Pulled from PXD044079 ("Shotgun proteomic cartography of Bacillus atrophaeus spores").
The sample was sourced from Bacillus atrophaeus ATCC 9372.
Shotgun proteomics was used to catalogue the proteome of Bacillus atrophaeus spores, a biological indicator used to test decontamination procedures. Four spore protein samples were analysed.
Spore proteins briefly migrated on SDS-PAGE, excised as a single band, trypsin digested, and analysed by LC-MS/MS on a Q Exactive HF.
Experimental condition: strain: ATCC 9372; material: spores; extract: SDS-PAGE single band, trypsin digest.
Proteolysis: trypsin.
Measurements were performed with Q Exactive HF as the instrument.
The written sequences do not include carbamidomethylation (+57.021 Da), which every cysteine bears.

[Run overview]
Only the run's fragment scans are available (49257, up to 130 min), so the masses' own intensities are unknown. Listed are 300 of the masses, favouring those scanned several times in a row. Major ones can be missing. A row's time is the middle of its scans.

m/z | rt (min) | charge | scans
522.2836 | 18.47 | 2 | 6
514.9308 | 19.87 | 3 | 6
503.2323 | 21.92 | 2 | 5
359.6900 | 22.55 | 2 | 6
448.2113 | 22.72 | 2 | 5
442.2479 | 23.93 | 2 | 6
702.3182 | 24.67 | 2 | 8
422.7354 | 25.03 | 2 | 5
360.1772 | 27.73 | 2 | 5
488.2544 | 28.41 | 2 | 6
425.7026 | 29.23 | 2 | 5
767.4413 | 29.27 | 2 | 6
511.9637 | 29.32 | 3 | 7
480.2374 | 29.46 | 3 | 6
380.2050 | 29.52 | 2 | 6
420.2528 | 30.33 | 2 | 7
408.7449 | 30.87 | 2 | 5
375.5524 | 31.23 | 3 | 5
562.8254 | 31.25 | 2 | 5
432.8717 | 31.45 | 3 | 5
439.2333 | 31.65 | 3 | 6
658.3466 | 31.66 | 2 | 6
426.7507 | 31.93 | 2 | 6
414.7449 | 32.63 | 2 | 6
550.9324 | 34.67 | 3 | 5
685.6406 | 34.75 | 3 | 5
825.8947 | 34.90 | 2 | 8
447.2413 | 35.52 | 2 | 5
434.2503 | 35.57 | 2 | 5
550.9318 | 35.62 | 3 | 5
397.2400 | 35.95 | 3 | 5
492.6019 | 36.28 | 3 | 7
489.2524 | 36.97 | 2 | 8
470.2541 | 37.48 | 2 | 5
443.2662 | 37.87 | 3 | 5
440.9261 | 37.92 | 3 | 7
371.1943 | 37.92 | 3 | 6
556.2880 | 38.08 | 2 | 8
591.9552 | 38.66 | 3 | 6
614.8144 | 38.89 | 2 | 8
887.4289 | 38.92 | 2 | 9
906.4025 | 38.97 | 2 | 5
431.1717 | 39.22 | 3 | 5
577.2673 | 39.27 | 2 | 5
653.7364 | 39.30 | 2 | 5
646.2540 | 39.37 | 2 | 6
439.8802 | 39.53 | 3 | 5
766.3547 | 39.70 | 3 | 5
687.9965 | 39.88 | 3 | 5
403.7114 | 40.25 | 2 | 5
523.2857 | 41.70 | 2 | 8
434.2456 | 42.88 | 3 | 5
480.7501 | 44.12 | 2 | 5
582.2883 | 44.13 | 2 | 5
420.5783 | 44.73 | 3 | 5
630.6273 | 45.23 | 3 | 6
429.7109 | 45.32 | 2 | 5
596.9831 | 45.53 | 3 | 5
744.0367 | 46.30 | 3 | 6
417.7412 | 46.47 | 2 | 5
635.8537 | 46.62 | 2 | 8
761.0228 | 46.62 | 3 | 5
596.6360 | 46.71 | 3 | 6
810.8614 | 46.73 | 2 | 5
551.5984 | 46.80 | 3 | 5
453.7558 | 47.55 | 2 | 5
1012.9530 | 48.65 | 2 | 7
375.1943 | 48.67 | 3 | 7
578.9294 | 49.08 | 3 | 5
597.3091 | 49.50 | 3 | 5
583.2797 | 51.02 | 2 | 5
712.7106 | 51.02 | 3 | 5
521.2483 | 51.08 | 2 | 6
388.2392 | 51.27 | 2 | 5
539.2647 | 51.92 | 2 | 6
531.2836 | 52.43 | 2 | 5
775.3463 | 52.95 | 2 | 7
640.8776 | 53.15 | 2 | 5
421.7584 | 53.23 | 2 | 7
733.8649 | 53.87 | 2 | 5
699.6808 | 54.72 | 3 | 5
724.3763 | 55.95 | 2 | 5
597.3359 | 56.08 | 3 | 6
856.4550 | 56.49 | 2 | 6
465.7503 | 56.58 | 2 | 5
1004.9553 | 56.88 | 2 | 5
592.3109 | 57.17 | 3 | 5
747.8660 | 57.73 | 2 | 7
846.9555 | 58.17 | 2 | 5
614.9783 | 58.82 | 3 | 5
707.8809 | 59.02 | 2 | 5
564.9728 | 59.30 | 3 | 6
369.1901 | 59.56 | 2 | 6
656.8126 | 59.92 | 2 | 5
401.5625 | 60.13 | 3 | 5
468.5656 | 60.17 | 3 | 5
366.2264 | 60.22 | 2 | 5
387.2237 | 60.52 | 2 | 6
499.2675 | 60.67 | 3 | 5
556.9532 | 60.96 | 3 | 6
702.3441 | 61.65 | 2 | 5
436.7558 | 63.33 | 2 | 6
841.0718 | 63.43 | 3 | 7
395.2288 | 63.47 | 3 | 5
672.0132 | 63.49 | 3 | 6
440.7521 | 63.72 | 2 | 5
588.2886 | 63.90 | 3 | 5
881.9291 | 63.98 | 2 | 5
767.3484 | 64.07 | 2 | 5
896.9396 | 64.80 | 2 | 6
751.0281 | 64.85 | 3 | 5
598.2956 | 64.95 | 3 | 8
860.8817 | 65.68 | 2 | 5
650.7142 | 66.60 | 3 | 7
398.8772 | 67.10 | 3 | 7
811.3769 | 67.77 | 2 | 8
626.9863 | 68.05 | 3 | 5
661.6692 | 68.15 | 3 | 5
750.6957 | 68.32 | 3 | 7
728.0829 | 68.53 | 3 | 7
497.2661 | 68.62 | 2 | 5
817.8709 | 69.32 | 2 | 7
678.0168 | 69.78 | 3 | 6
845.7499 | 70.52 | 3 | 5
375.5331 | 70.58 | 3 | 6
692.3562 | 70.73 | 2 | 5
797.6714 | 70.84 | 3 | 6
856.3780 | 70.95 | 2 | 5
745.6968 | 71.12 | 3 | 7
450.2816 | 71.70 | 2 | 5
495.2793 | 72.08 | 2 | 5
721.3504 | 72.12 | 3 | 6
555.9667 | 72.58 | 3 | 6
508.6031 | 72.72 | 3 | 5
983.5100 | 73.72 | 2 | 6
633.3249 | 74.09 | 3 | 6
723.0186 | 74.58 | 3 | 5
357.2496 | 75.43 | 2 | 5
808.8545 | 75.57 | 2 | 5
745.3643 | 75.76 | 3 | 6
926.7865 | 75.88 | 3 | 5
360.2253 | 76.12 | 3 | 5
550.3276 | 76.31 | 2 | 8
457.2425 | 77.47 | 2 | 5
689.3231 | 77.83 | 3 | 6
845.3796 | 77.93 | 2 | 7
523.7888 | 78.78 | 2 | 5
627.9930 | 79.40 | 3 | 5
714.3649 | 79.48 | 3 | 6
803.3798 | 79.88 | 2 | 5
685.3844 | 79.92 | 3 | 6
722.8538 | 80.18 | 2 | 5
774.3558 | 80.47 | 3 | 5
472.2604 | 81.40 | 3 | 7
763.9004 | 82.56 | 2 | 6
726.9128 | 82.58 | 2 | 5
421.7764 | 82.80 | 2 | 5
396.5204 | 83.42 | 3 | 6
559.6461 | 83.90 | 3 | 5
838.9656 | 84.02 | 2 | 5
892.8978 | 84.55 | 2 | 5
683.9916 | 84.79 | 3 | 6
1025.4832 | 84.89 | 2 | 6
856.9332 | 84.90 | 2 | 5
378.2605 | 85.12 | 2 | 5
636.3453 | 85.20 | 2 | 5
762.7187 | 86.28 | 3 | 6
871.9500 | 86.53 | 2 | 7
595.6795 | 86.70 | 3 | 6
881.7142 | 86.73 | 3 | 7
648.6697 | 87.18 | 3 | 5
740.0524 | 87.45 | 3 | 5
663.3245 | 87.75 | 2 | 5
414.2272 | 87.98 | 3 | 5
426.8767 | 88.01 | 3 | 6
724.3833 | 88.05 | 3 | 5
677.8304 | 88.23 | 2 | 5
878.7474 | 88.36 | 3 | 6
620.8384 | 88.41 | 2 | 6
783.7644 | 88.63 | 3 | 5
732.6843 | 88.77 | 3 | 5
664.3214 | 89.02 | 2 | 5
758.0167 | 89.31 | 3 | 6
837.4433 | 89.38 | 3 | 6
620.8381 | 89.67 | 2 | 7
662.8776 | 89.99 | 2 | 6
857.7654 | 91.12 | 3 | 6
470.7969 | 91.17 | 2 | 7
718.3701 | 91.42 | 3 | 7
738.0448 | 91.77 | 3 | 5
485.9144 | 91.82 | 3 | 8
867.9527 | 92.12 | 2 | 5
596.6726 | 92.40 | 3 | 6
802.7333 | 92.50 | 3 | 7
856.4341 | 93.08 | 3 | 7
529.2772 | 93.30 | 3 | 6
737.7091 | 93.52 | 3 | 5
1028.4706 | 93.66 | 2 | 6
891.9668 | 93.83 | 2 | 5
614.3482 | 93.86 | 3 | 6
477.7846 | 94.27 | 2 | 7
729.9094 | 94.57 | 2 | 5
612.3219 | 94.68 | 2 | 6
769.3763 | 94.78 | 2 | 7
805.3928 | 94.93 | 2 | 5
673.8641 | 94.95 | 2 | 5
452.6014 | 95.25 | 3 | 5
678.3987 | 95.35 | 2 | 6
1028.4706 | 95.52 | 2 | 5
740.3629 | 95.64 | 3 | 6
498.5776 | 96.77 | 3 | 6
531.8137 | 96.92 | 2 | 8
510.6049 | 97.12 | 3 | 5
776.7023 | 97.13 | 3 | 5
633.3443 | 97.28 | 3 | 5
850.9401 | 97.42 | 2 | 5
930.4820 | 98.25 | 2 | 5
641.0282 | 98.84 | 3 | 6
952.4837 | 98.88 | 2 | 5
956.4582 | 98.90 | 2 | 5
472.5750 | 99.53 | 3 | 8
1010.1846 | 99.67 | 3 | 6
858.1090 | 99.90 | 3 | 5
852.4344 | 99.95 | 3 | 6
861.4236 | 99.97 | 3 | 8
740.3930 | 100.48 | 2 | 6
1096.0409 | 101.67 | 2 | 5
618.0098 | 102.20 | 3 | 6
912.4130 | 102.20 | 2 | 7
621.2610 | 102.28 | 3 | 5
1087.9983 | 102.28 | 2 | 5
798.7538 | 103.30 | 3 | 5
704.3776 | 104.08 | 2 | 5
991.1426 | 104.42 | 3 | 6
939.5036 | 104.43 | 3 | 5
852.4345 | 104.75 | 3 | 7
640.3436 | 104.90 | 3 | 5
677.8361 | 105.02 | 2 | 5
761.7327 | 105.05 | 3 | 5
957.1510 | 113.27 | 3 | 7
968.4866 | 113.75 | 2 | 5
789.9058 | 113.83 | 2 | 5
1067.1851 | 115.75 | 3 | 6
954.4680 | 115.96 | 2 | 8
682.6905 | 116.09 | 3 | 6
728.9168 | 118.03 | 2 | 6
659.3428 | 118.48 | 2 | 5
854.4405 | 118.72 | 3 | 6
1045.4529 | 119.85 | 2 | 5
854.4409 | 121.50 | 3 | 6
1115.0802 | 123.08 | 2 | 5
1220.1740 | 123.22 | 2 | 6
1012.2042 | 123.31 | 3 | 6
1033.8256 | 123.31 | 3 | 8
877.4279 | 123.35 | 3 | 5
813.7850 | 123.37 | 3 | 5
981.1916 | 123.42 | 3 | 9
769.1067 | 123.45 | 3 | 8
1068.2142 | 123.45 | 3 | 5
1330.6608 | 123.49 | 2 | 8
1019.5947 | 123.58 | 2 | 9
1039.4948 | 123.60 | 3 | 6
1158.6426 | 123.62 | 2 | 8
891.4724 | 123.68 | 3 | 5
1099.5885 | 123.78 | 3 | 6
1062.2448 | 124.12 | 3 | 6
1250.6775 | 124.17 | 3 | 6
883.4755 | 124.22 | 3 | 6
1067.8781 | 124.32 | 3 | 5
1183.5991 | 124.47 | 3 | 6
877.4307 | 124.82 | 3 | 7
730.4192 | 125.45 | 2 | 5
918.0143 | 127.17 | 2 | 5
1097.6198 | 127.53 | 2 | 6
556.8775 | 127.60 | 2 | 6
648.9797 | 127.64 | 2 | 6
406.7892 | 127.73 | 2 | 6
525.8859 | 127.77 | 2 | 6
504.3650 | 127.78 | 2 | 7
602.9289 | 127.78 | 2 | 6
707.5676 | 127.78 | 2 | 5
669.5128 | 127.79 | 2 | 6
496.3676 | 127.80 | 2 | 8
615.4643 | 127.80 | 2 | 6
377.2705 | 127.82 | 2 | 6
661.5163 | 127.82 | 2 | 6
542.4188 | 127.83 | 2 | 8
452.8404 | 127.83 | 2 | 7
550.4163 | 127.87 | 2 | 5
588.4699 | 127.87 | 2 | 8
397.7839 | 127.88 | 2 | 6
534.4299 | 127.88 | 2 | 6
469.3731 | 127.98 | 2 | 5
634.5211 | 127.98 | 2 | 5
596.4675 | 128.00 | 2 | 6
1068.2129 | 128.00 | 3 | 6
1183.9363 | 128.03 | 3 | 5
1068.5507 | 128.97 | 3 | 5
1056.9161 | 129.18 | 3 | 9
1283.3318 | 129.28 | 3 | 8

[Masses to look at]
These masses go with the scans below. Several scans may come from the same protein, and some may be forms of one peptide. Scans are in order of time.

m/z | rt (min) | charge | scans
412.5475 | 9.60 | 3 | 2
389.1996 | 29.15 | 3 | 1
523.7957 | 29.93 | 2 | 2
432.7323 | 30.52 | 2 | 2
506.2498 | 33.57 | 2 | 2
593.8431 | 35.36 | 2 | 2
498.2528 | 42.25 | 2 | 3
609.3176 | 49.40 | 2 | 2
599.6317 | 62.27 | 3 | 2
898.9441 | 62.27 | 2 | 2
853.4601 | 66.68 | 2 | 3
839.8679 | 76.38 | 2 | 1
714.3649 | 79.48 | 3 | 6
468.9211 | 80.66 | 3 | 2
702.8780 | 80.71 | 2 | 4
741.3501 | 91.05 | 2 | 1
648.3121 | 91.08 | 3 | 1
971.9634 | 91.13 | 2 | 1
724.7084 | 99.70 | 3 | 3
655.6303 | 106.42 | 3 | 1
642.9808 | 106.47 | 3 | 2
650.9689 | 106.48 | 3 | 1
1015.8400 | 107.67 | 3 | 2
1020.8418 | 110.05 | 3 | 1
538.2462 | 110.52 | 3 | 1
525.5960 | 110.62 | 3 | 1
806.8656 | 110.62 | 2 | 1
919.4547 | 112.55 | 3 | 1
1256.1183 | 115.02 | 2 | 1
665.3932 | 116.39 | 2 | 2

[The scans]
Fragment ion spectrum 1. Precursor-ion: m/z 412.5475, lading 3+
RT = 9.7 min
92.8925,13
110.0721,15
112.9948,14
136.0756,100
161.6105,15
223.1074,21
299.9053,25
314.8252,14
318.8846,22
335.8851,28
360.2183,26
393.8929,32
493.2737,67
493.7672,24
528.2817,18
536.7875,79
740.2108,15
Sequences that fit:
1) YSHEYRKPR | probable, 90%
From: Malate dehydrogenase (BATR1942_12745, A0ABM5M063)
Ion assignments:
  360.2183 y5++
  493.2737 y7++
  536.7875 y8++
  528.2817 y8-NH3++
  223.1074 a2
  110.0721 imm(H)
  136.0756 imm(Y)

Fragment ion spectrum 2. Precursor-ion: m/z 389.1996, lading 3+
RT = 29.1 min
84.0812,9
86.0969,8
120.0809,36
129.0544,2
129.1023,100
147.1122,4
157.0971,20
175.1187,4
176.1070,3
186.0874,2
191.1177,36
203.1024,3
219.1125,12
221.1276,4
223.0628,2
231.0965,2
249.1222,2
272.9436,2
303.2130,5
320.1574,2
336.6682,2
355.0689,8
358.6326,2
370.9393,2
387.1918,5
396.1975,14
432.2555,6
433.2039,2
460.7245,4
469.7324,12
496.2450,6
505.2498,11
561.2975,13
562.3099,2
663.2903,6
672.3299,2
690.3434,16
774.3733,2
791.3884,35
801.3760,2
Sequences that fit:
1) GVAFTEEERK | confident, 99%
From: Malate dehydrogenase (BATR1942_12745, A0ABM5M063)
Ion assignments:
  147.1122 y1
  303.2130 y2
  432.2555 y3
  561.2975 y4
  690.3434 y5
  791.3884 y6
  396.1975 y6++
  469.7324 y7++
  505.2498 y8++
  157.0971 b2
  672.3299 y5-H2O
  336.6682 y5-H2O++
  387.1918 y6-H2O++
  460.7245 y7-H2O++
  496.2450 y8-H2O++
  129.1023 a2
  191.1177 int AF-CO
  203.1024 int TE-CO
  219.1125 int AF
  221.1276 int FT-CO
  231.0965 int TE
  249.1222 int FT
  320.1574 int AFT
  84.0812 imm(K-NH3)
  120.0809 imm(F)

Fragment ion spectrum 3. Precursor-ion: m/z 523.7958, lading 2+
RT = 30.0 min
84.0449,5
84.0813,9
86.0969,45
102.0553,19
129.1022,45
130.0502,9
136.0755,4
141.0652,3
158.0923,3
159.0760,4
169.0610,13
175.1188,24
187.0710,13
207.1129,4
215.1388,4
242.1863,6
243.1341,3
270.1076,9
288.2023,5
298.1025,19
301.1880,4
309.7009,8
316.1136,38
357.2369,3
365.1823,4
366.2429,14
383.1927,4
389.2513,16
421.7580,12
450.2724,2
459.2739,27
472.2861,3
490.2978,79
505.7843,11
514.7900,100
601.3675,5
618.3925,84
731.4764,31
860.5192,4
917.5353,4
Sequences that fit:
1) EGEIKTTLR | confident, 99%
From: Malate dehydrogenase (BATR1942_12745, A0ABM5M063)
Ion assignments:
  175.1188 y1
  288.2023 y2
  389.2513 y3
  490.2978 y4
  618.3925 y5
  309.7009 y5++
  731.4764 y6
  366.2429 y6++
  860.5192 y7
  917.5353 y8
  459.2739 y8++
  187.0710 b2
  316.1136 b3
  158.0923 y1-NH3
  472.2861 y4-H2O
  601.3675 y5-NH3
  301.1880 y5-NH3++
  357.2369 y6-H2O++
  421.7580 y7-H2O++
  450.2724 y8-H2O++
  169.0610 b2-H2O
  298.1025 b3-H2O
  102.0553 a1
  159.0760 a2
  514.7900 precursor-H2O++
  215.1388 int TL
  242.1863 int IK
  243.1341 int EI
  84.0449 imm(E-H2O)
  84.0813 imm(K-NH3)
  86.0969 imm(L/I)

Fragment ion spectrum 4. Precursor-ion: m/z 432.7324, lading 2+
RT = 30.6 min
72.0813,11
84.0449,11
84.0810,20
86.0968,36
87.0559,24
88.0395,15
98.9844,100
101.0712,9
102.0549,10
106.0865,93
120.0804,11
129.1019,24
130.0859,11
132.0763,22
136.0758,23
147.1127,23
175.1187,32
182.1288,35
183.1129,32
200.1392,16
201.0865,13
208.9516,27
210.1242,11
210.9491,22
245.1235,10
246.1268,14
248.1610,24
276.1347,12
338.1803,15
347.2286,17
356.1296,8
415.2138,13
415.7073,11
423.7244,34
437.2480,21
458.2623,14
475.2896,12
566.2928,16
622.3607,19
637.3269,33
Sequences that fit:
1) NQFQVTK | confident, 99%
From: Malate dehydrogenase (BATR1942_12745, A0ABM5M063)
Ion assignments:
  147.1127 y1
  248.1610 y2
  347.2286 y3
  475.2896 y4
  622.3607 y5
  129.1019 y1-H2O
  130.0859 y1-NH3
  458.2623 y4-NH3
  87.0559 a1
  423.7244 precursor-H2O++
  72.0813 imm(V)
  84.0449 imm(Q-NH3)
  84.0810 imm(K-NH3)
  101.0712 imm(Q)
  120.0804 imm(F)

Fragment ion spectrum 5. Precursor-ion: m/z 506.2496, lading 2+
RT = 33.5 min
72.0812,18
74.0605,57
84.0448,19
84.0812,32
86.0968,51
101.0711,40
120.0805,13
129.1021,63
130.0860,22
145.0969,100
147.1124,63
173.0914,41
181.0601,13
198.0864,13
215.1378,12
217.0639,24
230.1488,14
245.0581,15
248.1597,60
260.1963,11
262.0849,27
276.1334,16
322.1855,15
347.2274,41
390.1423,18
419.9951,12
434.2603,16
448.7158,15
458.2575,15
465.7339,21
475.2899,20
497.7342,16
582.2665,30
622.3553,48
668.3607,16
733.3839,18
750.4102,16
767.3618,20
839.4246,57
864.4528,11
Compared with scan 4, this peptide measures about 147.03 Da heavier. Recurring here: scan 4's y1, y2, y3, y4 and y5.
Sequences that fit:
1) M(+15.99)NQFQVTK | confident, 99%
From: Malate dehydrogenase (BATR1942_12745, A0ABM5M063)
Ion assignments:
  147.1124 y1
  248.1597 y2
  347.2274 y3
  475.2899 y4
  622.3553 y5
  750.4102 y6
  864.4528 y7
  262.0849 b2
  390.1423 b3
  129.1021 y1-H2O
  130.0860 y1-NH3
  230.1488 y2-H2O
  458.2575 y4-NH3
  733.3839 y6-NH3
  198.0864 b2-CH4SO
  245.0581 b2-NH3
  497.7342 precursor-NH3++
  72.0812 imm(V)
  74.0605 imm(T)
  84.0448 imm(Q-NH3)
  84.0812 imm(K-NH3)
  101.0711 imm(Q)
  120.0805 imm(F)

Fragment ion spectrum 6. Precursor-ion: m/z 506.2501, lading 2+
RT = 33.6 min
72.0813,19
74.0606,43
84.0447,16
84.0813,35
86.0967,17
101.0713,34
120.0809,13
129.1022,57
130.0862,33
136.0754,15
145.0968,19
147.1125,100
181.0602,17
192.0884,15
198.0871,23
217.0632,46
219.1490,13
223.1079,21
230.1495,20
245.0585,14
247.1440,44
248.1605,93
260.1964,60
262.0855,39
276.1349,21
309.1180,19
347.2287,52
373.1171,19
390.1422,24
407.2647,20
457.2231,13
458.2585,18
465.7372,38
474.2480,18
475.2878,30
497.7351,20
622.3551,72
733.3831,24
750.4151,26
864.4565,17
Same precursor as scan 5 and at about the same time. The peaks in common include that scan's b3, y1, y2, y3, y4, y5, y6 and y7.
Sequences that fit:
1) M(+15.99)NQFQVTK | confident, 99%
From: Malate dehydrogenase (BATR1942_12745, A0ABM5M063)
Ion assignments:
  147.1125 y1
  248.1605 y2
  347.2287 y3
  475.2878 y4
  622.3551 y5
  750.4151 y6
  864.4565 y7
  262.0855 b2
  390.1422 b3
  129.1022 y1-H2O
  130.0862 y1-NH3
  230.1495 y2-H2O
  458.2585 y4-NH3
  733.3831 y6-NH3
  198.0871 b2-CH4SO
  245.0585 b2-NH3
  373.1171 b3-NH3
  474.2480 precursor-CH4SO++
  497.7351 precursor-NH3++
  276.1349 int QF
  72.0813 imm(V)
  74.0606 imm(T)
  84.0447 imm(Q-NH3)
  84.0813 imm(K-NH3)
  101.0713 imm(Q)
  120.0809 imm(F)

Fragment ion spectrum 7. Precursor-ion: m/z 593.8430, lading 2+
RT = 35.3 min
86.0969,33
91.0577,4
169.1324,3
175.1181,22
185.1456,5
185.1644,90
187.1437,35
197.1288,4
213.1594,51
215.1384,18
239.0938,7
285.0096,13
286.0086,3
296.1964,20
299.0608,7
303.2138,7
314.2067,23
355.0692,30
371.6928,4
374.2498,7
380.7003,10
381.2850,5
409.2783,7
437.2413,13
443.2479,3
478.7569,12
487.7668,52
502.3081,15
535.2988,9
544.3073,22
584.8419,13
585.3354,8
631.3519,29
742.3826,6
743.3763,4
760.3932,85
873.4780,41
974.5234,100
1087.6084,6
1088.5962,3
Sequences that fit:
1) VLTIEEQAKR | confident, 99%
From: Malate dehydrogenase (BATR1942_12745, A0ABM5M063)
Ion assignments:
  175.1181 y1
  303.2138 y2
  374.2498 y3
  502.3081 y4
  631.3519 y5
  760.3932 y6
  380.7003 y6++
  873.4780 y7
  437.2413 y7++
  974.5234 y8
  487.7668 y8++
  1087.6084 y9
  544.3073 y9++
  213.1594 b2
  314.2067 b3
  742.3826 y6-H2O
  371.6928 y6-H2O++
  478.7569 y8-H2O++
  535.2988 y9-H2O++
  296.1964 b3-H2O
  409.2783 b4-H2O
  185.1644 a2
  584.8419 precursor-H2O++
  187.1437 int LT-CO
  197.1288 int LT-H2O
  215.1384 int LT
  86.0969 imm(L/I)

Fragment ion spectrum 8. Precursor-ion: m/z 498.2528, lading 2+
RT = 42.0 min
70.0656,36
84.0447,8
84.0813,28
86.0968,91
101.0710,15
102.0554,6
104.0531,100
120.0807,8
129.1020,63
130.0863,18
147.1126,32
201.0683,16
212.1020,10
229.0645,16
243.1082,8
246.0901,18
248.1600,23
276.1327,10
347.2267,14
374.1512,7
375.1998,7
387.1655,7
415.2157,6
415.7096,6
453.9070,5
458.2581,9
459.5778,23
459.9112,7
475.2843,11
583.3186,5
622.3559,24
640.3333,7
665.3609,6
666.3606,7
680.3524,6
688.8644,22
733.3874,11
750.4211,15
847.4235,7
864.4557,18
Compared with scan 5, the neutral mass is about 15.99 Da lighter. The peaks in common include scan 5's y1, y2, y3, y4, y5, y6 and y7. Moved by the same mass: scan 5's b2 to 246.0901, b3 to 374.1512.
Sequences that fit:
1) MNQFQVTK | confident, 99%
From: Malate dehydrogenase (BATR1942_12745, A0ABM5M063)
Ion assignments:
  147.1126 y1
  248.1600 y2
  347.2267 y3
  475.2843 y4
  622.3559 y5
  750.4211 y6
  864.4557 y7
  246.0901 b2
  374.1512 b3
  129.1020 y1-H2O
  130.0863 y1-NH3
  458.2581 y4-NH3
  733.3874 y6-NH3
  847.4235 y7-NH3
  229.0645 b2-NH3
  243.1082 int NQ
  276.1327 int QF
  375.1998 int FQV
  84.0447 imm(Q-NH3)
  84.0813 imm(K-NH3)
  101.0710 imm(Q)
  104.0531 imm(M)
  120.0807 imm(F)

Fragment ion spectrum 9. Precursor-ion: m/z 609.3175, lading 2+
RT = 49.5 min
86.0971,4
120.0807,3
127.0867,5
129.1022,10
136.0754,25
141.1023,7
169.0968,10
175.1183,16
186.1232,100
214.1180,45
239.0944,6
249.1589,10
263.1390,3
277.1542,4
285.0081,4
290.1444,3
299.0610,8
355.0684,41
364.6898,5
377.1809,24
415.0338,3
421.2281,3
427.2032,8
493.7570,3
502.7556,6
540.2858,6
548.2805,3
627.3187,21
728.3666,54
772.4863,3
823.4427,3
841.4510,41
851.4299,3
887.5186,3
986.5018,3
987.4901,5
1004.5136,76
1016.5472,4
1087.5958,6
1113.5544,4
Sequences that fit:
1) NVYLTSLHDR | confident, 99%
From: Malate dehydrogenase (BATR1942_12745, A0ABM5M063)
Ion assignments:
  175.1183 y1
  290.1444 y2
  427.2032 y3
  540.2858 y4
  627.3187 y5
  728.3666 y6
  364.6898 y6++
  841.4510 y7
  421.2281 y7++
  1004.5136 y8
  502.7556 y8++
  214.1180 b2
  377.1809 b3
  823.4427 y7-H2O
  986.5018 y8-H2O
  987.4901 y8-NH3
  493.7570 y8-H2O++
  186.1232 a2
  249.1589 int YL-CO
  263.1390 int VY
  277.1542 int YL
  86.0971 imm(L/I)
  136.0754 imm(Y)

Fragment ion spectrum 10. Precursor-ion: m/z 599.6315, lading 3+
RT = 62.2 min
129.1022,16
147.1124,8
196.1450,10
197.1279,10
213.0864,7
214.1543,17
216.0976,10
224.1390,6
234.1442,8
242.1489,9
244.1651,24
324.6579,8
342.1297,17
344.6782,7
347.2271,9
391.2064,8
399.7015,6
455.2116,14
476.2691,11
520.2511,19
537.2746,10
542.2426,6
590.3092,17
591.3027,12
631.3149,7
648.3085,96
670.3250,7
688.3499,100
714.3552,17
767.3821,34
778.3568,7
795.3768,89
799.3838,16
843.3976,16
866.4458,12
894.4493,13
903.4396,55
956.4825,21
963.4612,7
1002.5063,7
Sequences that fit:
1) RAYEQFVSQPDELSK | confident, 99%
From: Malate dehydrogenase (BATR1942_12745, A0ABM5M063)
Ion assignments:
  147.1124 y1
  234.1442 y2
  347.2271 y3
  476.2691 y4
  591.3027 y5
  688.3499 y6
  344.6782 y6++
  903.4396 y8
  1002.5063 y9
  391.2064 b3
  520.2511 b4
  648.3085 b5
  324.6579 b5++
  795.3768 b6
  894.4493 b7
  129.1022 y1-H2O
  799.3838 y7-NH3
  399.7015 y7-H2O++
  778.3568 b6-NH3
  963.4612 b8-H2O
  767.3821 a6
  866.4458 a7
  213.0864 int PD
  216.0976 int SQ
  342.1297 int PDE
  455.2116 int PDEL
  542.2426 int PDELS

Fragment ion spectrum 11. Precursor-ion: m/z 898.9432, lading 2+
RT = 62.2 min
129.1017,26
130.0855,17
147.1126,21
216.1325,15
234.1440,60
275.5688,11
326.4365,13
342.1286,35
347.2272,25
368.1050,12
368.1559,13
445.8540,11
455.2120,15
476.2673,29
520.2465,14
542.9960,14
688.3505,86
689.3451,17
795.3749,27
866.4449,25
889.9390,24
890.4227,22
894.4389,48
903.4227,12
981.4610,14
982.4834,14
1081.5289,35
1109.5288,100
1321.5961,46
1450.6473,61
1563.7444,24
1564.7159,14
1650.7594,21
Same neutral mass as scan 10, in a different charge state and at about the same time. The peaks in common include scan 10's b6, b7, y1, y2, y3, y4, y6 and y8.
Sequences that fit:
1) RAYEQFVSQPDELSK | confident, 99%
From: Malate dehydrogenase (BATR1942_12745, A0ABM5M063)
Ion assignments:
  147.1126 y1
  234.1440 y2
  347.2272 y3
  476.2673 y4
  688.3505 y6
  903.4227 y8
  520.2465 b4
  795.3749 b6
  894.4389 b7
  981.4610 b8
  1109.5288 b9
  1321.5961 b11
  1450.6473 b12
  1563.7444 b13
  1650.7594 b14
  129.1017 y1-H2O
  130.0855 y1-NH3
  216.1325 y2-H2O
  866.4449 a7
  1081.5289 a9
  889.9390 precursor-H2O++
  890.4227 precursor-NH3++
  342.1286 int PDE
  455.2120 int PDEL

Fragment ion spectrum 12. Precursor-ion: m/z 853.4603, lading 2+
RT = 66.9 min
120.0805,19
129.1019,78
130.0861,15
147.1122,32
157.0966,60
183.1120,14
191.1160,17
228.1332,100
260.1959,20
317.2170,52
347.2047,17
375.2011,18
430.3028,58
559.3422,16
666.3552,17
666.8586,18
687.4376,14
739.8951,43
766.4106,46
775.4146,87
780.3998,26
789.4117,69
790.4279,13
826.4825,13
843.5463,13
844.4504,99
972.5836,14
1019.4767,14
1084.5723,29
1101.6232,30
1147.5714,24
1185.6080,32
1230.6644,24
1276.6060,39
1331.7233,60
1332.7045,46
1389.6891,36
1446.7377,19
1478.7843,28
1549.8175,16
Compared with scan 2, the neutral mass is about 540.33 Da heavier. The peaks in common include scan 2's b2 and y1. Moved by the same mass: scan 2's y2 to 843.5463 (y7 here), y3 to 972.5836 (y8 here), y4 to 1101.6232 (y9 here), y5 to 1230.6644 (y10 here), y6 to 1331.7233 (y11 here).
Sequences that fit:
1) GVAFTEEERKELGLK | confident, 99%
From: Malate dehydrogenase (BATR1942_12745, A0ABM5M063)
Ion assignments:
  147.1122 y1
  260.1959 y2
  317.2170 y3
  430.3028 y4
  559.3422 y5
  687.4376 y6
  843.5463 y7
  972.5836 y8
  1101.6232 y9
  1230.6644 y10
  1331.7233 y11
  666.3552 y11++
  1478.7843 y12
  739.8951 y12++
  1549.8175 y13
  775.4146 y13++
  157.0966 b2
  228.1332 b3
  375.2011 b4
  1019.4767 b9
  1147.5714 b10
  1276.6060 b11
  1389.6891 b12
  780.3998 b14++
  130.0861 y1-NH3
  766.4106 y13-H2O++
  129.1019 a2
  347.2047 a4
  844.4504 precursor-H2O++
  120.0805 imm(F)
  666.8586 y11++ 13C

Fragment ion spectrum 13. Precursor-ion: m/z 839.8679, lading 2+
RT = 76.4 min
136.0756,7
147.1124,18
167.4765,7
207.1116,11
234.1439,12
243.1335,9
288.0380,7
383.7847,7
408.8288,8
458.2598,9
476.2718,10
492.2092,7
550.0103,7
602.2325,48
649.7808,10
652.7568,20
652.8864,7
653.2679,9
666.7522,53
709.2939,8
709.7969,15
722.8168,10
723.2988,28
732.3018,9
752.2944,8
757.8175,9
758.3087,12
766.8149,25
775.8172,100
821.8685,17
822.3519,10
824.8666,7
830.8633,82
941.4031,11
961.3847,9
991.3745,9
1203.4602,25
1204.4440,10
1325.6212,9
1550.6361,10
Sequences that fit:
1) AYEQFVSQPDELSK, carrying a calcium ion in place of two protons (+37.947 Da) at an undetermined site | possible, 40%
From: Malate dehydrogenase (BATR1942_12745, A0ABM5M063), if the peptide is right
Ion assignments:
  147.1124 y1
  234.1439 y2
  476.2718 y4
  722.8168 y12++
  492.2092 b4
  1203.4602 b10
  458.2598 y4-H2O
  649.7808 y11-NH3++
  207.1116 a2
  830.8633 precursor-H2O++
  136.0756 imm(Y)

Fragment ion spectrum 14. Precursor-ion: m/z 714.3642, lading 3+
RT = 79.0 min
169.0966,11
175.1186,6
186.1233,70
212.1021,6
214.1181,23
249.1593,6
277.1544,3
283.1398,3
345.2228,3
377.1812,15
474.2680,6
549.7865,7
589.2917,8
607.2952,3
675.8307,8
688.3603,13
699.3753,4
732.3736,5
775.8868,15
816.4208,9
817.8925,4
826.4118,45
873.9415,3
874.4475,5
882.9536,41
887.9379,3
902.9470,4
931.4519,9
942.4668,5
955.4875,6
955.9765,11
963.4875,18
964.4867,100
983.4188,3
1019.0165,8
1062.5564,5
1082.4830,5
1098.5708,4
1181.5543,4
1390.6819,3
Against scan 9, the neutral mass is about 923.45 Da heavier. Shared peaks include that scan's b2, b3 and y1. Moved by the same mass, divided by the ion's charge: that scan's y6++ to 826.4118 (y13++ here), y7++ to 882.9536 (y14++ here), y8++ to 964.4867 (y15++ here).
Sequences that fit:
1) NVYLTSLHDRNETLFYR | confident, 99%
From: Malate dehydrogenase (BATR1942_12745, A0ABM5M063)
Ion assignments:
  175.1186 y1
  699.3753 y5
  942.4668 y7
  1098.5708 y8
  549.7865 y8++
  607.2952 y9++
  675.8307 y10++
  732.3736 y11++
  775.8868 y12++
  826.4118 y13++
  882.9536 y14++
  964.4867 y15++
  214.1181 b2
  377.1812 b3
  817.8925 y13-NH3++
  873.9415 y14-H2O++
  874.4475 y14-NH3++
  955.4875 y15-H2O++
  955.9765 y15-NH3++
  186.1233 a2
  249.1593 int YL-CO
  277.1544 int YL
Likely co-fragmented peptide: GGPAGGDGGKGGDVVFQVDEGLR/3 at m/z 715.35, with b3 212.1021, b4 283.1398, y3 345.2228, y4 474.2680, y5 589.2917, y6 688.3603, y7 816.4208, y8 963.4875, b13 983.4188, y9 1062.5564, b14 1082.4830, b15 1181.5543

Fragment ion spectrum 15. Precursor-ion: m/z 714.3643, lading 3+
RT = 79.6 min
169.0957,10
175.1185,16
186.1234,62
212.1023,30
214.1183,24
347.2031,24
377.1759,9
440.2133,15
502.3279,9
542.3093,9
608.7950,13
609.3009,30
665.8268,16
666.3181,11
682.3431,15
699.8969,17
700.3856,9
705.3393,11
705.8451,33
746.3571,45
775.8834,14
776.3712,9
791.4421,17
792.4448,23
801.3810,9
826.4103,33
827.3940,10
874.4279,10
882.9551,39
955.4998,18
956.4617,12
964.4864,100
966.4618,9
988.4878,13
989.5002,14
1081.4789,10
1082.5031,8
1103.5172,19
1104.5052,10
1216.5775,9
Same precursor as scan 14. Recurring here: that scan's b2, b3, y1, y12++, y13++, y14++ and y15++.
Sequences that fit:
1) NVYLTSLHDRNETLFYR | probable, 90%
From: Malate dehydrogenase (BATR1942_12745, A0ABM5M063)
Ion assignments:
  175.1185 y1
  775.8834 y12++
  826.4103 y13++
  882.9551 y14++
  964.4864 y15++
  214.1183 b2
  377.1759 b3
  186.1234 a2

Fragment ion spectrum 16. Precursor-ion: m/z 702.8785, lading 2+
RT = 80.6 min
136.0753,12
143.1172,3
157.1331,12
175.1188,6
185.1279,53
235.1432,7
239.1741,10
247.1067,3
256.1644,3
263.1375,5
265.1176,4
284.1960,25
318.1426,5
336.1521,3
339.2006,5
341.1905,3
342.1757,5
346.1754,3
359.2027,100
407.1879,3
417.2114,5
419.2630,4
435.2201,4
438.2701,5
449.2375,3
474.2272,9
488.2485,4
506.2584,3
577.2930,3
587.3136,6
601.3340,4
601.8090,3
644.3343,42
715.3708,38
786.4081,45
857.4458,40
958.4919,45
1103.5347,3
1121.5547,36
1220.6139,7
Sequences that fit:
1) LAVYTAAAGIDPSR | confident, 99%
From: Malate dehydrogenase (BATR1942_12745, A0ABM5M063)
Ion assignments:
  175.1188 y1
  359.2027 y3
  474.2272 y4
  587.3136 y5
  644.3343 y6
  715.3708 y7
  786.4081 y8
  857.4458 y9
  958.4919 y10
  1121.5547 y11
  1220.6139 y12
  185.1279 b2
  284.1960 b3
  341.1905 y3-H2O
  342.1757 y3-NH3
  1103.5347 y11-H2O
  601.8090 y12-H2O++
  601.3340 b6-H2O
  157.1331 a2
  235.1432 int VY-CO
  247.1067 int YT-H2O
  263.1375 int VY
  265.1176 int YT
  318.1426 int YTA-H2O
  336.1521 int YTA
  407.1879 int YTAA
  435.2201 int AVYT
  136.0753 imm(Y)

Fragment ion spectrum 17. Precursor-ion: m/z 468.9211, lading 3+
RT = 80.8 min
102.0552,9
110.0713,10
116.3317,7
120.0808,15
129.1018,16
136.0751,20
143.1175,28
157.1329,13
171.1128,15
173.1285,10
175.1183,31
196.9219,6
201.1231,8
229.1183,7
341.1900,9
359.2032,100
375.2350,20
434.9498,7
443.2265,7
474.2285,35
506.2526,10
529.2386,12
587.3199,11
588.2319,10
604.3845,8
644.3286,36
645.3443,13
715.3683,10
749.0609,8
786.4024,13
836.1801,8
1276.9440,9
The same neutral mass as scan 16, in a different charge state and at about the same time. Recurring here: scan 16's y1, y3, y4, y5, y6, y7 and y8.
Sequences that fit:
1) LAVYTAAAGIDPSR | confident, 99%
From: Malate dehydrogenase (BATR1942_12745, A0ABM5M063)
Ion assignments:
  175.1183 y1
  359.2032 y3
  474.2285 y4
  587.3199 y5
  644.3286 y6
  715.3683 y7
  786.4024 y8
  341.1900 y3-H2O
  157.1329 a2
  143.1175 int AV-CO
  171.1128 int AV
  201.1231 int ID-CO
  229.1183 int ID
  136.0751 imm(Y)

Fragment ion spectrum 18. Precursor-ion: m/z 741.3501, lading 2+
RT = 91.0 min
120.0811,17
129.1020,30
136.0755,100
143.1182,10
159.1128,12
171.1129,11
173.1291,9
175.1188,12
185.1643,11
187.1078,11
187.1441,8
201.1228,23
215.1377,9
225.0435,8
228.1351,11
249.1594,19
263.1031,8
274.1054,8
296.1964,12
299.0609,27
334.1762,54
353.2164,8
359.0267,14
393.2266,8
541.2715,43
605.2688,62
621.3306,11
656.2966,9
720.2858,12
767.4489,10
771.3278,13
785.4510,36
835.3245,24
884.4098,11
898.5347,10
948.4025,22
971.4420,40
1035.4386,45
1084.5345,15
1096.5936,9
Sequences that fit:
1) GLYLSIDDPEGM(+15.99)R | confident, 99%
From: Malate dehydrogenase (BATR1942_12745, A0ABM5M063)
Ion assignments:
  175.1188 y1
  605.2688 y5
  835.3245 y7
  948.4025 y8
  1035.4386 y9
  656.2966 y11++
  171.1129 b2
  334.1762 b3
  541.2715 y5-CH4SO
  771.3278 y7-CH4SO
  884.4098 y8-CH4SO
  971.4420 y9-CH4SO
  143.1182 a2
  173.1291 int LS-CO
  201.1228 int LS
  136.0755 imm(Y)

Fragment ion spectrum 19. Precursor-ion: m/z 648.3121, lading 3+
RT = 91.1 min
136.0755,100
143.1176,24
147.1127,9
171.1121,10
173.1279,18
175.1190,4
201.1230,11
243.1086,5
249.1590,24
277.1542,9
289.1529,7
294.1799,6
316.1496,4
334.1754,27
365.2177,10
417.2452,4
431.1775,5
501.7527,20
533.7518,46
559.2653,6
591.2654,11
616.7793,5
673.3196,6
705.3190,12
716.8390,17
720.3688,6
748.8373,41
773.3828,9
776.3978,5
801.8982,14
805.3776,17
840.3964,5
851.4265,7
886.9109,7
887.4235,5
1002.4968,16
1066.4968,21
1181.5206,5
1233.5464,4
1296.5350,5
Compared with scan 18, the neutral mass is about 461.23 Da heavier. Shared peaks include scan 18's b2 and b3. Moved by the same mass, divided by the ion's charge: that scan's y5 to 1066.4968 (y9 here), y11++ to 886.9109 (y15++ here).
Sequences that fit:
1) GLYLSIDDPEGM(+15.99)RDAFK | confident, 99%
From: Malate dehydrogenase (BATR1942_12745, A0ABM5M063)
Ion assignments:
  147.1127 y1
  294.1799 y2
  365.2177 y3
  840.3964 y7
  1066.4968 y9
  533.7518 y9++
  1181.5206 y10
  591.2654 y10++
  705.3190 y12++
  748.8373 y13++
  805.3776 y14++
  886.9109 y15++
  171.1121 b2
  334.1754 b3
  277.1542 y2-NH3
  776.3978 y7-CH4SO
  1002.4968 y9-CH4SO
  501.7527 y9-CH4SO++
  559.2653 y10-CH4SO++
  673.3196 y12-CH4SO++
  716.8390 y13-CH4SO++
  773.3828 y14-CH4SO++
  143.1176 a2
  173.1279 int LS-CO
  201.1230 int LS
  316.1496 int SID
  431.1775 int SIDD
  136.0755 imm(Y)

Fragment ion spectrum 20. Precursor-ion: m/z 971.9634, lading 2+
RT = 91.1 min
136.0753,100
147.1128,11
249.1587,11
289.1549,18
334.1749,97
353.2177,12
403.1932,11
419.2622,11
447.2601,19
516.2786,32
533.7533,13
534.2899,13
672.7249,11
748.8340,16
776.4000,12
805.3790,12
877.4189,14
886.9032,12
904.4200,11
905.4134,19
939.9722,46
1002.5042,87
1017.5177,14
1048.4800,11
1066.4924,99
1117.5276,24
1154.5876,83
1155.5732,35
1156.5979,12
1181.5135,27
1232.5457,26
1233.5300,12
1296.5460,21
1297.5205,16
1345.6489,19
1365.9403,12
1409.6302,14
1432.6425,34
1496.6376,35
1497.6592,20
The same neutral mass as scan 19, at another charge and at about the same time. Shared peaks include scan 19's b3, y1, y9, y9++, y10, y13++, y14++ and y15++.
Sequences that fit:
1) GLYLSIDDPEGM(+15.99)RDAFK | confident, 99%
From: Malate dehydrogenase (BATR1942_12745, A0ABM5M063)
Ion assignments:
  147.1128 y1
  1066.4924 y9
  533.7533 y9++
  1181.5135 y10
  1296.5460 y11
  1409.6302 y12
  748.8340 y13++
  805.3790 y14++
  886.9032 y15++
  334.1749 b3
  447.2601 b4
  534.2899 b5
  877.4189 b8
  776.4000 y7-CH4SO
  1048.4800 y9-H2O
  1117.5276 y10-CH4SO
  1232.5457 y11-CH4SO
  516.2786 b5-H2O
  419.2622 a4
  136.0753 imm(Y)

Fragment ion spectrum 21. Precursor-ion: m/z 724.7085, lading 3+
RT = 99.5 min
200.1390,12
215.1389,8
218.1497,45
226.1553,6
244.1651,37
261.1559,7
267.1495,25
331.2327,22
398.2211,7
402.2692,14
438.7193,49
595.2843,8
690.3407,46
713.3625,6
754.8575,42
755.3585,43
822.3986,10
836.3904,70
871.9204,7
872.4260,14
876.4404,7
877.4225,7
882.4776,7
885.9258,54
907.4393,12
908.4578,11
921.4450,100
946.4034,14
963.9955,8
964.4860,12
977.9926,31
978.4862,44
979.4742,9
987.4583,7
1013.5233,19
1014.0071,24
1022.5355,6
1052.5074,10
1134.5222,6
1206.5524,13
Sequences that fit:
1) VRGERYDQFIDEYVALAK | confident, 99%
From: Malate dehydrogenase (BATR1942_12745, A0ABM5M063)
Ion assignments:
  218.1497 y2
  331.2327 y3
  402.2692 y4
  908.4578 y8
  876.4404 b7
  438.7193 b7++
  690.3407 b11++
  754.8575 b12++
  836.3904 b13++
  885.9258 b14++
  921.4450 b15++
  977.9926 b16++
  1013.5233 b17++
  200.1390 y2-H2O
  987.4583 b8-NH3
  1134.5222 b9-NH3
  877.4225 b14-NH3++
  755.3585 b12++ 13C
  978.4862 b16++ 13C

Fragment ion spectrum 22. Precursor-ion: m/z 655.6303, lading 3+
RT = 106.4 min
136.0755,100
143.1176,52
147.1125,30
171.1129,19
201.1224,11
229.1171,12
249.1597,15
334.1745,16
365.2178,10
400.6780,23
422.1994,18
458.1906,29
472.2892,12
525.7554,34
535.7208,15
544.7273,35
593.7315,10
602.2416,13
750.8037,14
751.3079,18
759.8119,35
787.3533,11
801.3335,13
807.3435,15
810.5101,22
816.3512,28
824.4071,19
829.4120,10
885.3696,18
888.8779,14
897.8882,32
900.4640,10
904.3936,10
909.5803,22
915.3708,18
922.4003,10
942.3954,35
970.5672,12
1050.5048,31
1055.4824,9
Sequences that fit:
1) GLYLSIDDPEGMRDAFK with a calcium ion in place of two protons (+37.947 Da); the site is not settled | possible, 40%
From: Malate dehydrogenase (BATR1942_12745, A0ABM5M063), if the peptide is right
Ion assignments:
  147.1125 y1
  365.2178 y3
  824.4071 y7
  1050.5048 y9
  525.7554 y9++
  759.8119 y13++
  816.3512 y14++
  897.8882 y15++
  171.1129 b2
  334.1745 b3
  915.3708 b8
  750.8037 y13-H2O++
  751.3079 y13-NH3++
  807.3435 y14-H2O++
  888.8779 y15-H2O++
  143.1176 a2
  201.1224 int LS
  136.0755 imm(Y)

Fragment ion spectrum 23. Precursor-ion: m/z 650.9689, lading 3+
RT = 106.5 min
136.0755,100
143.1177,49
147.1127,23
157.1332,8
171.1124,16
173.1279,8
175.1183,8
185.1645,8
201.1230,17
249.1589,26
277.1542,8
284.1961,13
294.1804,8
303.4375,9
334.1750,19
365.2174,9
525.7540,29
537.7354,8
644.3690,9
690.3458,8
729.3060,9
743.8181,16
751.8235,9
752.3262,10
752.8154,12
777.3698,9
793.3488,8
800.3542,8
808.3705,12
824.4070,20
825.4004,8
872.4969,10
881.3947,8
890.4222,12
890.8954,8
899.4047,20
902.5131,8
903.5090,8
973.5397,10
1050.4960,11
Against scan 19, this peptide measures about 7.97 Da heavier. Recurring here: scan 19's b2, b3, y1, y2 and y3. Moved by the same mass, divided by the ion's charge: scan 19's y13++ to 752.8154, y15++ to 890.8954.
Sequences that fit:
1) GLYLSIDDPEGMRDAFK and an aluminium ion in place of three protons (+23.958 Da), position not fixed by the fragments | probable, 90%
From: Malate dehydrogenase (BATR1942_12745, A0ABM5M063)
Ion assignments:
  147.1127 y1
  294.1804 y2
  365.2174 y3
  824.4070 y7
  1050.4960 y9
  525.7540 y9++
  752.8154 y13++
  890.8954 y15++
  171.1124 b2
  334.1750 b3
  277.1542 y2-NH3
  743.8181 y13-H2O++
  800.3542 y14-H2O++
  143.1177 a2
  173.1279 int LS-CO
  201.1230 int LS
  136.0755 imm(Y)

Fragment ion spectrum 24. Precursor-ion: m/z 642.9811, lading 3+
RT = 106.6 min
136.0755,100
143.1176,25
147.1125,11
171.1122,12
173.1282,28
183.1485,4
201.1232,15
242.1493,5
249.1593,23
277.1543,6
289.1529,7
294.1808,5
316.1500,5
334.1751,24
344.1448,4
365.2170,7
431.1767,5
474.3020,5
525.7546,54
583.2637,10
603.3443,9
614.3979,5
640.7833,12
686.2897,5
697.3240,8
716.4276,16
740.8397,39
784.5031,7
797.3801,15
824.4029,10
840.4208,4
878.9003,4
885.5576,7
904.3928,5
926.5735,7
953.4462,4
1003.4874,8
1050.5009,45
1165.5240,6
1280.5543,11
Against scan 20, this peptide measures about 15.99 Da lighter. The peaks in common include that scan's b3 and y1. Moved by the same mass, divided by the ion's charge: scan 20's y9 to 1050.5009, y9++ to 525.7546, y10 to 1165.5240, y11 to 1280.5543, y13++ to 740.8397.
Sequences that fit:
1) GLYLSIDDPEGMRDAFK | confident, 99%
From: Malate dehydrogenase (BATR1942_12745, A0ABM5M063)
Ion assignments:
  147.1125 y1
  294.1808 y2
  365.2170 y3
  824.4029 y7
  953.4462 y8
  1050.5009 y9
  525.7546 y9++
  1165.5240 y10
  583.2637 y10++
  1280.5543 y11
  640.7833 y11++
  697.3240 y12++
  740.8397 y13++
  797.3801 y14++
  171.1122 b2
  334.1751 b3
  277.1543 y2-NH3
  143.1176 a2
  173.1282 int LS-CO
  201.1232 int LS
  316.1500 int SID
  344.1448 int IDD
  431.1767 int SIDD
  686.2897 int PEGMRD
  136.0755 imm(Y)
Likely co-fragmented peptide: TPYHIVEYPILEVTVR/3 at m/z 643.69, with y4 474.3020, y5 603.3443, y6 716.4276, b7 840.4208, b8 1003.4874

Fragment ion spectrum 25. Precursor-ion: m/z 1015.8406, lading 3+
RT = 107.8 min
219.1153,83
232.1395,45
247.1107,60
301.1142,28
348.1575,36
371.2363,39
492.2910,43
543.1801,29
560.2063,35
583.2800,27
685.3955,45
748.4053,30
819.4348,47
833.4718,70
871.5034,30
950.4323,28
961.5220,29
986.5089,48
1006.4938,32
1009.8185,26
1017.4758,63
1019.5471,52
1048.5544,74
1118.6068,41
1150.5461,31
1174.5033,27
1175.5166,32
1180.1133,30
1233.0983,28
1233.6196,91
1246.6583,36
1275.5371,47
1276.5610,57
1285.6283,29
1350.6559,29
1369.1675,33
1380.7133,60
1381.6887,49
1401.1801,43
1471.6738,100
Sequences that fit:
1) YKDKICTFNDDIQGTGAVSLAAVLSCAK | possible, 60%
From: Malate dehydrogenase (BATR1942_12745, A0ABM5M063), if the peptide is right
Ion assignments:
  748.4053 y7
  819.4348 y8
  1019.5471 y10
  1118.6068 y11
  1246.6583 y13
  986.5089 y20-H2O++
  1369.1675 y26-NH3++
  1009.8185 precursor-H2O+++

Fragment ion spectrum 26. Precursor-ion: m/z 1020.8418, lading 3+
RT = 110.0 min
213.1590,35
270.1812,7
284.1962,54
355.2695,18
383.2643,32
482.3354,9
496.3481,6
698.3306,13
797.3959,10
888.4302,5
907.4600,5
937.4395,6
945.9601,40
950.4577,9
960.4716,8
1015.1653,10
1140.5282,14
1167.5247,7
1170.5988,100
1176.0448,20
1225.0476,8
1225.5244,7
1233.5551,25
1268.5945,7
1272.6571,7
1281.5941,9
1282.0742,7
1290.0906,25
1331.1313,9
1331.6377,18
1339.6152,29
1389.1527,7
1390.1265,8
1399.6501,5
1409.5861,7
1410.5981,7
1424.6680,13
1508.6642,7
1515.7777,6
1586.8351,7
Sequences that fit:
1) VLAVVLDAGTNQESLLNDPLYVGNQHSR plus a calcium ion in place of two protons (+37.947 Da), site not determined | possible, 40%
From: Malate dehydrogenase (BATR1942_12745, A0ABM5M063), if the peptide is right
Ion assignments:
  698.3306 y6
  797.3959 y7
  960.4716 y8
  1170.5988 y10
  1399.6501 y12
  1140.5282 y20++
  1176.0448 y21++
  1233.5551 y22++
  1290.0906 y23++
  1339.6152 y24++
  1389.1527 y25++
  1424.6680 y26++
  213.1590 b2
  284.1962 b3
  383.2643 b4
  482.3354 b5
  1268.5945 y11-NH3
  1167.5247 y21-NH3++
  1225.0476 y22-NH3++
  1281.5941 y23-NH3++
  1331.1313 y24-NH3++
  1331.6377 b13-NH3
  355.2695 a4
  1015.1653 precursor-NH3+++
  270.1812 int AVV

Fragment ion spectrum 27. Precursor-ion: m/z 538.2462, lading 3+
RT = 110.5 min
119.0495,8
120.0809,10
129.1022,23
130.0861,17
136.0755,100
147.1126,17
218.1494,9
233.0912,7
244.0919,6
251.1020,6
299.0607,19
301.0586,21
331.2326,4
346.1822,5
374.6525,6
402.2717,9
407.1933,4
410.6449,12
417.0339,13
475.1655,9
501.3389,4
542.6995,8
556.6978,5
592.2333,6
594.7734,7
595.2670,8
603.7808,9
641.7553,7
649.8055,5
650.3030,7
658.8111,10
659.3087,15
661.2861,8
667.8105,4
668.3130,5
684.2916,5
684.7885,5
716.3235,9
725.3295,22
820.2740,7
Compared with scan 21, the neutral mass is about 559.39 Da lighter. The peaks in common include that scan's y2, y3 and y4.
Sequences that fit:
1) YDQFIDEYVALAK, carrying a calcium ion in place of two protons (+37.947 Da) at an undetermined site | probable, 90%
From: Malate dehydrogenase (BATR1942_12745, A0ABM5M063)
Ion assignments:
  147.1126 y1
  218.1494 y2
  331.2326 y3
  402.2717 y4
  501.3389 y5
  603.7808 y10++
  667.8105 y11++
  725.3295 y12++
  129.1022 y1-H2O
  130.0861 y1-NH3
  407.1933 y7-H2O++
  595.2670 y10-NH3++
  658.8111 y11-H2O++
  659.3087 y11-NH3++
  716.3235 y12-H2O++
  251.1020 a2
  244.0919 int DQ
  120.0809 imm(F)
  136.0755 imm(Y)
  668.3130 y11++ 13C

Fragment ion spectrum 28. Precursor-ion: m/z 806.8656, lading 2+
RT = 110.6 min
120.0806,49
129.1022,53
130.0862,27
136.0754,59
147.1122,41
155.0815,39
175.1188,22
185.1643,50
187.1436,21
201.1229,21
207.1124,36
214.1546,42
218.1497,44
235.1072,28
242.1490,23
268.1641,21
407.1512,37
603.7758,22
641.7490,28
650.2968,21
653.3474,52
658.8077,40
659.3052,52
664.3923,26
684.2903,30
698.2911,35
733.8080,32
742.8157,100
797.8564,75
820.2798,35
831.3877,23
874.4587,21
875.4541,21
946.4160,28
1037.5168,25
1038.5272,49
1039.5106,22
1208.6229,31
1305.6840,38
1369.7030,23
Sequences that fit:
1) YDQFIDEYVALAK plus a calcium ion in place of two protons (+37.947 Da), site not determined | probable, 90%
From: Malate dehydrogenase (BATR1942_12745, A0ABM5M063)
Ion assignments:
  147.1122 y1
  218.1497 y2
  664.3923 y6
  946.4160 y8
  407.1512 b3
  820.2798 b6
  129.1022 y1-H2O
  130.0862 y1-NH3
  201.1229 y2-NH3
  658.8077 y11-H2O++
  659.3052 y11-NH3++
  797.8564 precursor-H2O++
  120.0806 imm(F)
  136.0754 imm(Y)

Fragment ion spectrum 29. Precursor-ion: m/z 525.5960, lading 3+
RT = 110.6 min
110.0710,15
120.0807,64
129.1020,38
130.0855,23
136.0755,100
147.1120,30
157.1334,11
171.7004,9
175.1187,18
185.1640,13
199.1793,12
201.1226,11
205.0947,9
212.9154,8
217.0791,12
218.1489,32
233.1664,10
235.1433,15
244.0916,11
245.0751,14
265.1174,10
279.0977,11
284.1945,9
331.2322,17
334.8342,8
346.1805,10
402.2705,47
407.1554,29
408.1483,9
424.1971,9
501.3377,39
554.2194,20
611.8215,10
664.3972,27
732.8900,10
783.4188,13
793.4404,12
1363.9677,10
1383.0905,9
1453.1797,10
Compared with scan 28, this peptide measures about 37.95 Da lighter. Recurring here: scan 28's b3, y1, y2 and y6.
Sequences that fit:
1) YDQFIDEYVALAK | confident, 99%
From: Malate dehydrogenase (BATR1942_12745, A0ABM5M063)
Ion assignments:
  147.1120 y1
  218.1489 y2
  331.2322 y3
  402.2705 y4
  501.3377 y5
  664.3972 y6
  793.4404 y7
  279.0977 b2
  407.1554 b3
  554.2194 b4
  129.1020 y1-H2O
  130.0855 y1-NH3
  201.1226 y2-NH3
  217.0791 int DE-CO
  244.0916 int DQ
  245.0751 int DE
  284.1945 int VAL
  120.0807 imm(F)
  136.0755 imm(Y)

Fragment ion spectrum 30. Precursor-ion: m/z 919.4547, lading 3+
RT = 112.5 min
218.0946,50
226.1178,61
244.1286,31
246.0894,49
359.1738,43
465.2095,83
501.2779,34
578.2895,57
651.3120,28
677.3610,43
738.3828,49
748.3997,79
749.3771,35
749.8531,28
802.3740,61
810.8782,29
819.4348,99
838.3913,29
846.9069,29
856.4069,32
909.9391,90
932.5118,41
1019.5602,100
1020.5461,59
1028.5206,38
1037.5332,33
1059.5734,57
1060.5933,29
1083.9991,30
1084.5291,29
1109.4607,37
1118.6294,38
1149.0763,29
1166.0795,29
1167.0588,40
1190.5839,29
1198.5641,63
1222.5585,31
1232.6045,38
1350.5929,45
Sequences that fit:
1) DKICTFNDDIQGTGAVSLAAVLSCAK via the M+2 peak | probable, 90%
From: Malate dehydrogenase (BATR1942_12745, A0ABM5M063)
Ion assignments:
  465.2095 y4
  578.2895 y5
  677.3610 y6
  748.3997 y7
  819.4348 y8
  932.5118 y9
  1019.5602 y10
  1118.6294 y11
  244.1286 b2
  1109.4607 b9
  1222.5585 b10
  1350.5929 b11
  501.2779 y10-H2O++
  1190.5839 y23-H2O++
  226.1178 b2-H2O

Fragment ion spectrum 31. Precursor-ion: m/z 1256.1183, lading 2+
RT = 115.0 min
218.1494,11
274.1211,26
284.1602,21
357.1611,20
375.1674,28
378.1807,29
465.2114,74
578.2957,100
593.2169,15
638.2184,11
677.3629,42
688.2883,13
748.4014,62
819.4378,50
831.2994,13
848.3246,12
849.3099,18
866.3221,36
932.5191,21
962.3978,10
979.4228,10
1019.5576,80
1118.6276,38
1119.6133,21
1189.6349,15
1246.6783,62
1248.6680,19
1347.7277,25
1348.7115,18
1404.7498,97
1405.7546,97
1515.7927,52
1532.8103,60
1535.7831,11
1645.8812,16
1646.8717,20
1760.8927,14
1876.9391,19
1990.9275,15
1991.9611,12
Sequences that fit:
1) ICTFNDDIQGTGAVSLAAVLSCAK | confident, 99%
From: Malate dehydrogenase (BATR1942_12745, A0ABM5M063)
Ion assignments:
  218.1494 y2
  378.1807 y3
  465.2114 y4
  578.2957 y5
  677.3629 y6
  748.4014 y7
  819.4378 y8
  932.5191 y9
  1019.5576 y10
  1118.6276 y11
  1246.6783 y13
  1347.7277 y14
  1404.7498 y15
  1532.8103 y16
  1645.8812 y17
  274.1211 b2
  375.1674 b3
  979.4228 b8
  1515.7927 y16-NH3
  357.1611 b3-H2O
  848.3246 b7-H2O
  849.3099 b7-NH3
  962.3978 b8-NH3
  1405.7546 y15 13C
  1646.8717 y17 13C

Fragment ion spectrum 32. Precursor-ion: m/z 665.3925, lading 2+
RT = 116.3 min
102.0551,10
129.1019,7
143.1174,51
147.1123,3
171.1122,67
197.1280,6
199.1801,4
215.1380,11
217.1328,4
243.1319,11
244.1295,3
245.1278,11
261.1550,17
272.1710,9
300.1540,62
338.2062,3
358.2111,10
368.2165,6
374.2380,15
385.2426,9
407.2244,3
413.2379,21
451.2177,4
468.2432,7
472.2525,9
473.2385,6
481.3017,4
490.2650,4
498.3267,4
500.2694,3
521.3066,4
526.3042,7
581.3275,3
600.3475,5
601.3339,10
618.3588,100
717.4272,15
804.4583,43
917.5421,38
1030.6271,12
Sequences that fit:
1) GLEILSVPFLNK | confident, 99%
From: Malate dehydrogenase (BATR1942_12745, A0ABM5M063)
Ion assignments:
  147.1123 y1
  261.1550 y2
  374.2380 y3
  521.3066 y4
  618.3588 y5
  717.4272 y6
  804.4583 y7
  917.5421 y8
  1030.6271 y9
  171.1122 b2
  300.1540 b3
  413.2379 b4
  129.1019 y1-H2O
  244.1295 y2-NH3
  601.3339 y5-NH3
  143.1174 a2
  385.2426 a4
  197.1280 int VP
  215.1380 int LE-CO
  217.1328 int PF-CO
  243.1319 int LE
  245.1278 int PF
  358.2111 int PFL
  472.2525 int PFLN
  102.0551 imm(E)

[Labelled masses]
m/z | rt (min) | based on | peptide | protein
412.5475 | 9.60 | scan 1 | YSHEYRKPR | Malate dehydrogenase (A0ABM5M063)
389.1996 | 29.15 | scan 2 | GVAFTEEERK | Malate dehydrogenase (A0ABM5M063)
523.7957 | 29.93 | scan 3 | EGEIKTTLR | Malate dehydrogenase (A0ABM5M063)
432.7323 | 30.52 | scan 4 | NQFQVTK | Malate dehydrogenase (A0ABM5M063)
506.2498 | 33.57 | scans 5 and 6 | M(+15.99)NQFQVTK | Malate dehydrogenase (A0ABM5M063)
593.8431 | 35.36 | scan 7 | VLTIEEQAKR | Malate dehydrogenase (A0ABM5M063)
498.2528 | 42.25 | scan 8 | MNQFQVTK | Malate dehydrogenase (A0ABM5M063)
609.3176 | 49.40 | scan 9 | NVYLTSLHDR | Malate dehydrogenase (A0ABM5M063)
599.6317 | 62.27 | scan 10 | RAYEQFVSQPDELSK | Malate dehydrogenase (A0ABM5M063)
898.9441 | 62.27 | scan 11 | RAYEQFVSQPDELSK | Malate dehydrogenase (A0ABM5M063)
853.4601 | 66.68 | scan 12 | GVAFTEEERKELGLK | Malate dehydrogenase (A0ABM5M063)
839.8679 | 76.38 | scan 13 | AYEQFVSQPDELSK plus a calcium ion in place of two protons (+37.947 Da), site not determined (only a guess) | Malate dehydrogenase (A0ABM5M063), if the peptide is right
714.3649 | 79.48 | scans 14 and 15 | NVYLTSLHDRNETLFYR | Malate dehydrogenase (A0ABM5M063)
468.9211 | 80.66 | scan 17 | LAVYTAAAGIDPSR | Malate dehydrogenase (A0ABM5M063)
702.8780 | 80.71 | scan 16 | LAVYTAAAGIDPSR | Malate dehydrogenase (A0ABM5M063)
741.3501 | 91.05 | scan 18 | GLYLSIDDPEGM(+15.99)R | Malate dehydrogenase (A0ABM5M063)
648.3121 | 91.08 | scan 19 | GLYLSIDDPEGM(+15.99)RDAFK | Malate dehydrogenase (A0ABM5M063)
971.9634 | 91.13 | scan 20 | GLYLSIDDPEGM(+15.99)RDAFK | Malate dehydrogenase (A0ABM5M063)
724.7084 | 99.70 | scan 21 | VRGERYDQFIDEYVALAK | Malate dehydrogenase (A0ABM5M063)
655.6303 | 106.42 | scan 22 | GLYLSIDDPEGMRDAFK plus a calcium ion in place of two protons (+37.947 Da), site not determined (only a guess) | Malate dehydrogenase (A0ABM5M063), if the peptide is right
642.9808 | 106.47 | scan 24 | GLYLSIDDPEGMRDAFK | Malate dehydrogenase (A0ABM5M063)
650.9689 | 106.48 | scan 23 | GLYLSIDDPEGMRDAFK plus an aluminium ion in place of three protons (+23.958 Da), site not determined | Malate dehydrogenase (A0ABM5M063)
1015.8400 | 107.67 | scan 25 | YKDKICTFNDDIQGTGAVSLAAVLSCAK (uncertain) | Malate dehydrogenase (A0ABM5M063), if the peptide is right
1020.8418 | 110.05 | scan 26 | VLAVVLDAGTNQESLLNDPLYVGNQHSR + a calcium ion in place of two protons (+37.947 Da) (site open) (only a guess) | Malate dehydrogenase (A0ABM5M063), if the peptide is right
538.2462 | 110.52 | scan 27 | YDQFIDEYVALAK with a calcium ion in place of two protons (+37.947 Da) (unlocalised) | Malate dehydrogenase (A0ABM5M063)
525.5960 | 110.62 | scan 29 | YDQFIDEYVALAK | Malate dehydrogenase (A0ABM5M063)
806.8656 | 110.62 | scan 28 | YDQFIDEYVALAK with a calcium ion in place of two protons (+37.947 Da) (unlocalised) | Malate dehydrogenase (A0ABM5M063)
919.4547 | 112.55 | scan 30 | DKICTFNDDIQGTGAVSLAAVLSCAK via the M+2 peak | Malate dehydrogenase (A0ABM5M063)
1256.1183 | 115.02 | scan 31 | ICTFNDDIQGTGAVSLAAVLSCAK | Malate dehydrogenase (A0ABM5M063)
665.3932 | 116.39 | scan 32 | GLEILSVPFLNK | Malate dehydrogenase (A0ABM5M063)

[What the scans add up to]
- Scans 1, 2, 3, 4, 5, 6, 7, 8, 9, 10, 11, 12, 14, 15, 16, 17, 18, 19, 20, 21, 23, 24, 27, 28, 29, 30, 31 and 32: 18 peptides of Malate dehydrogenase (BATR1942_12745, A0ABM5M063). These scans cover residues 1-44, 51-91, 116-141, 179-192, 221-238 and 265-290 of its 566 residues. Scans 13, 22, 25 and 26 may belong here too.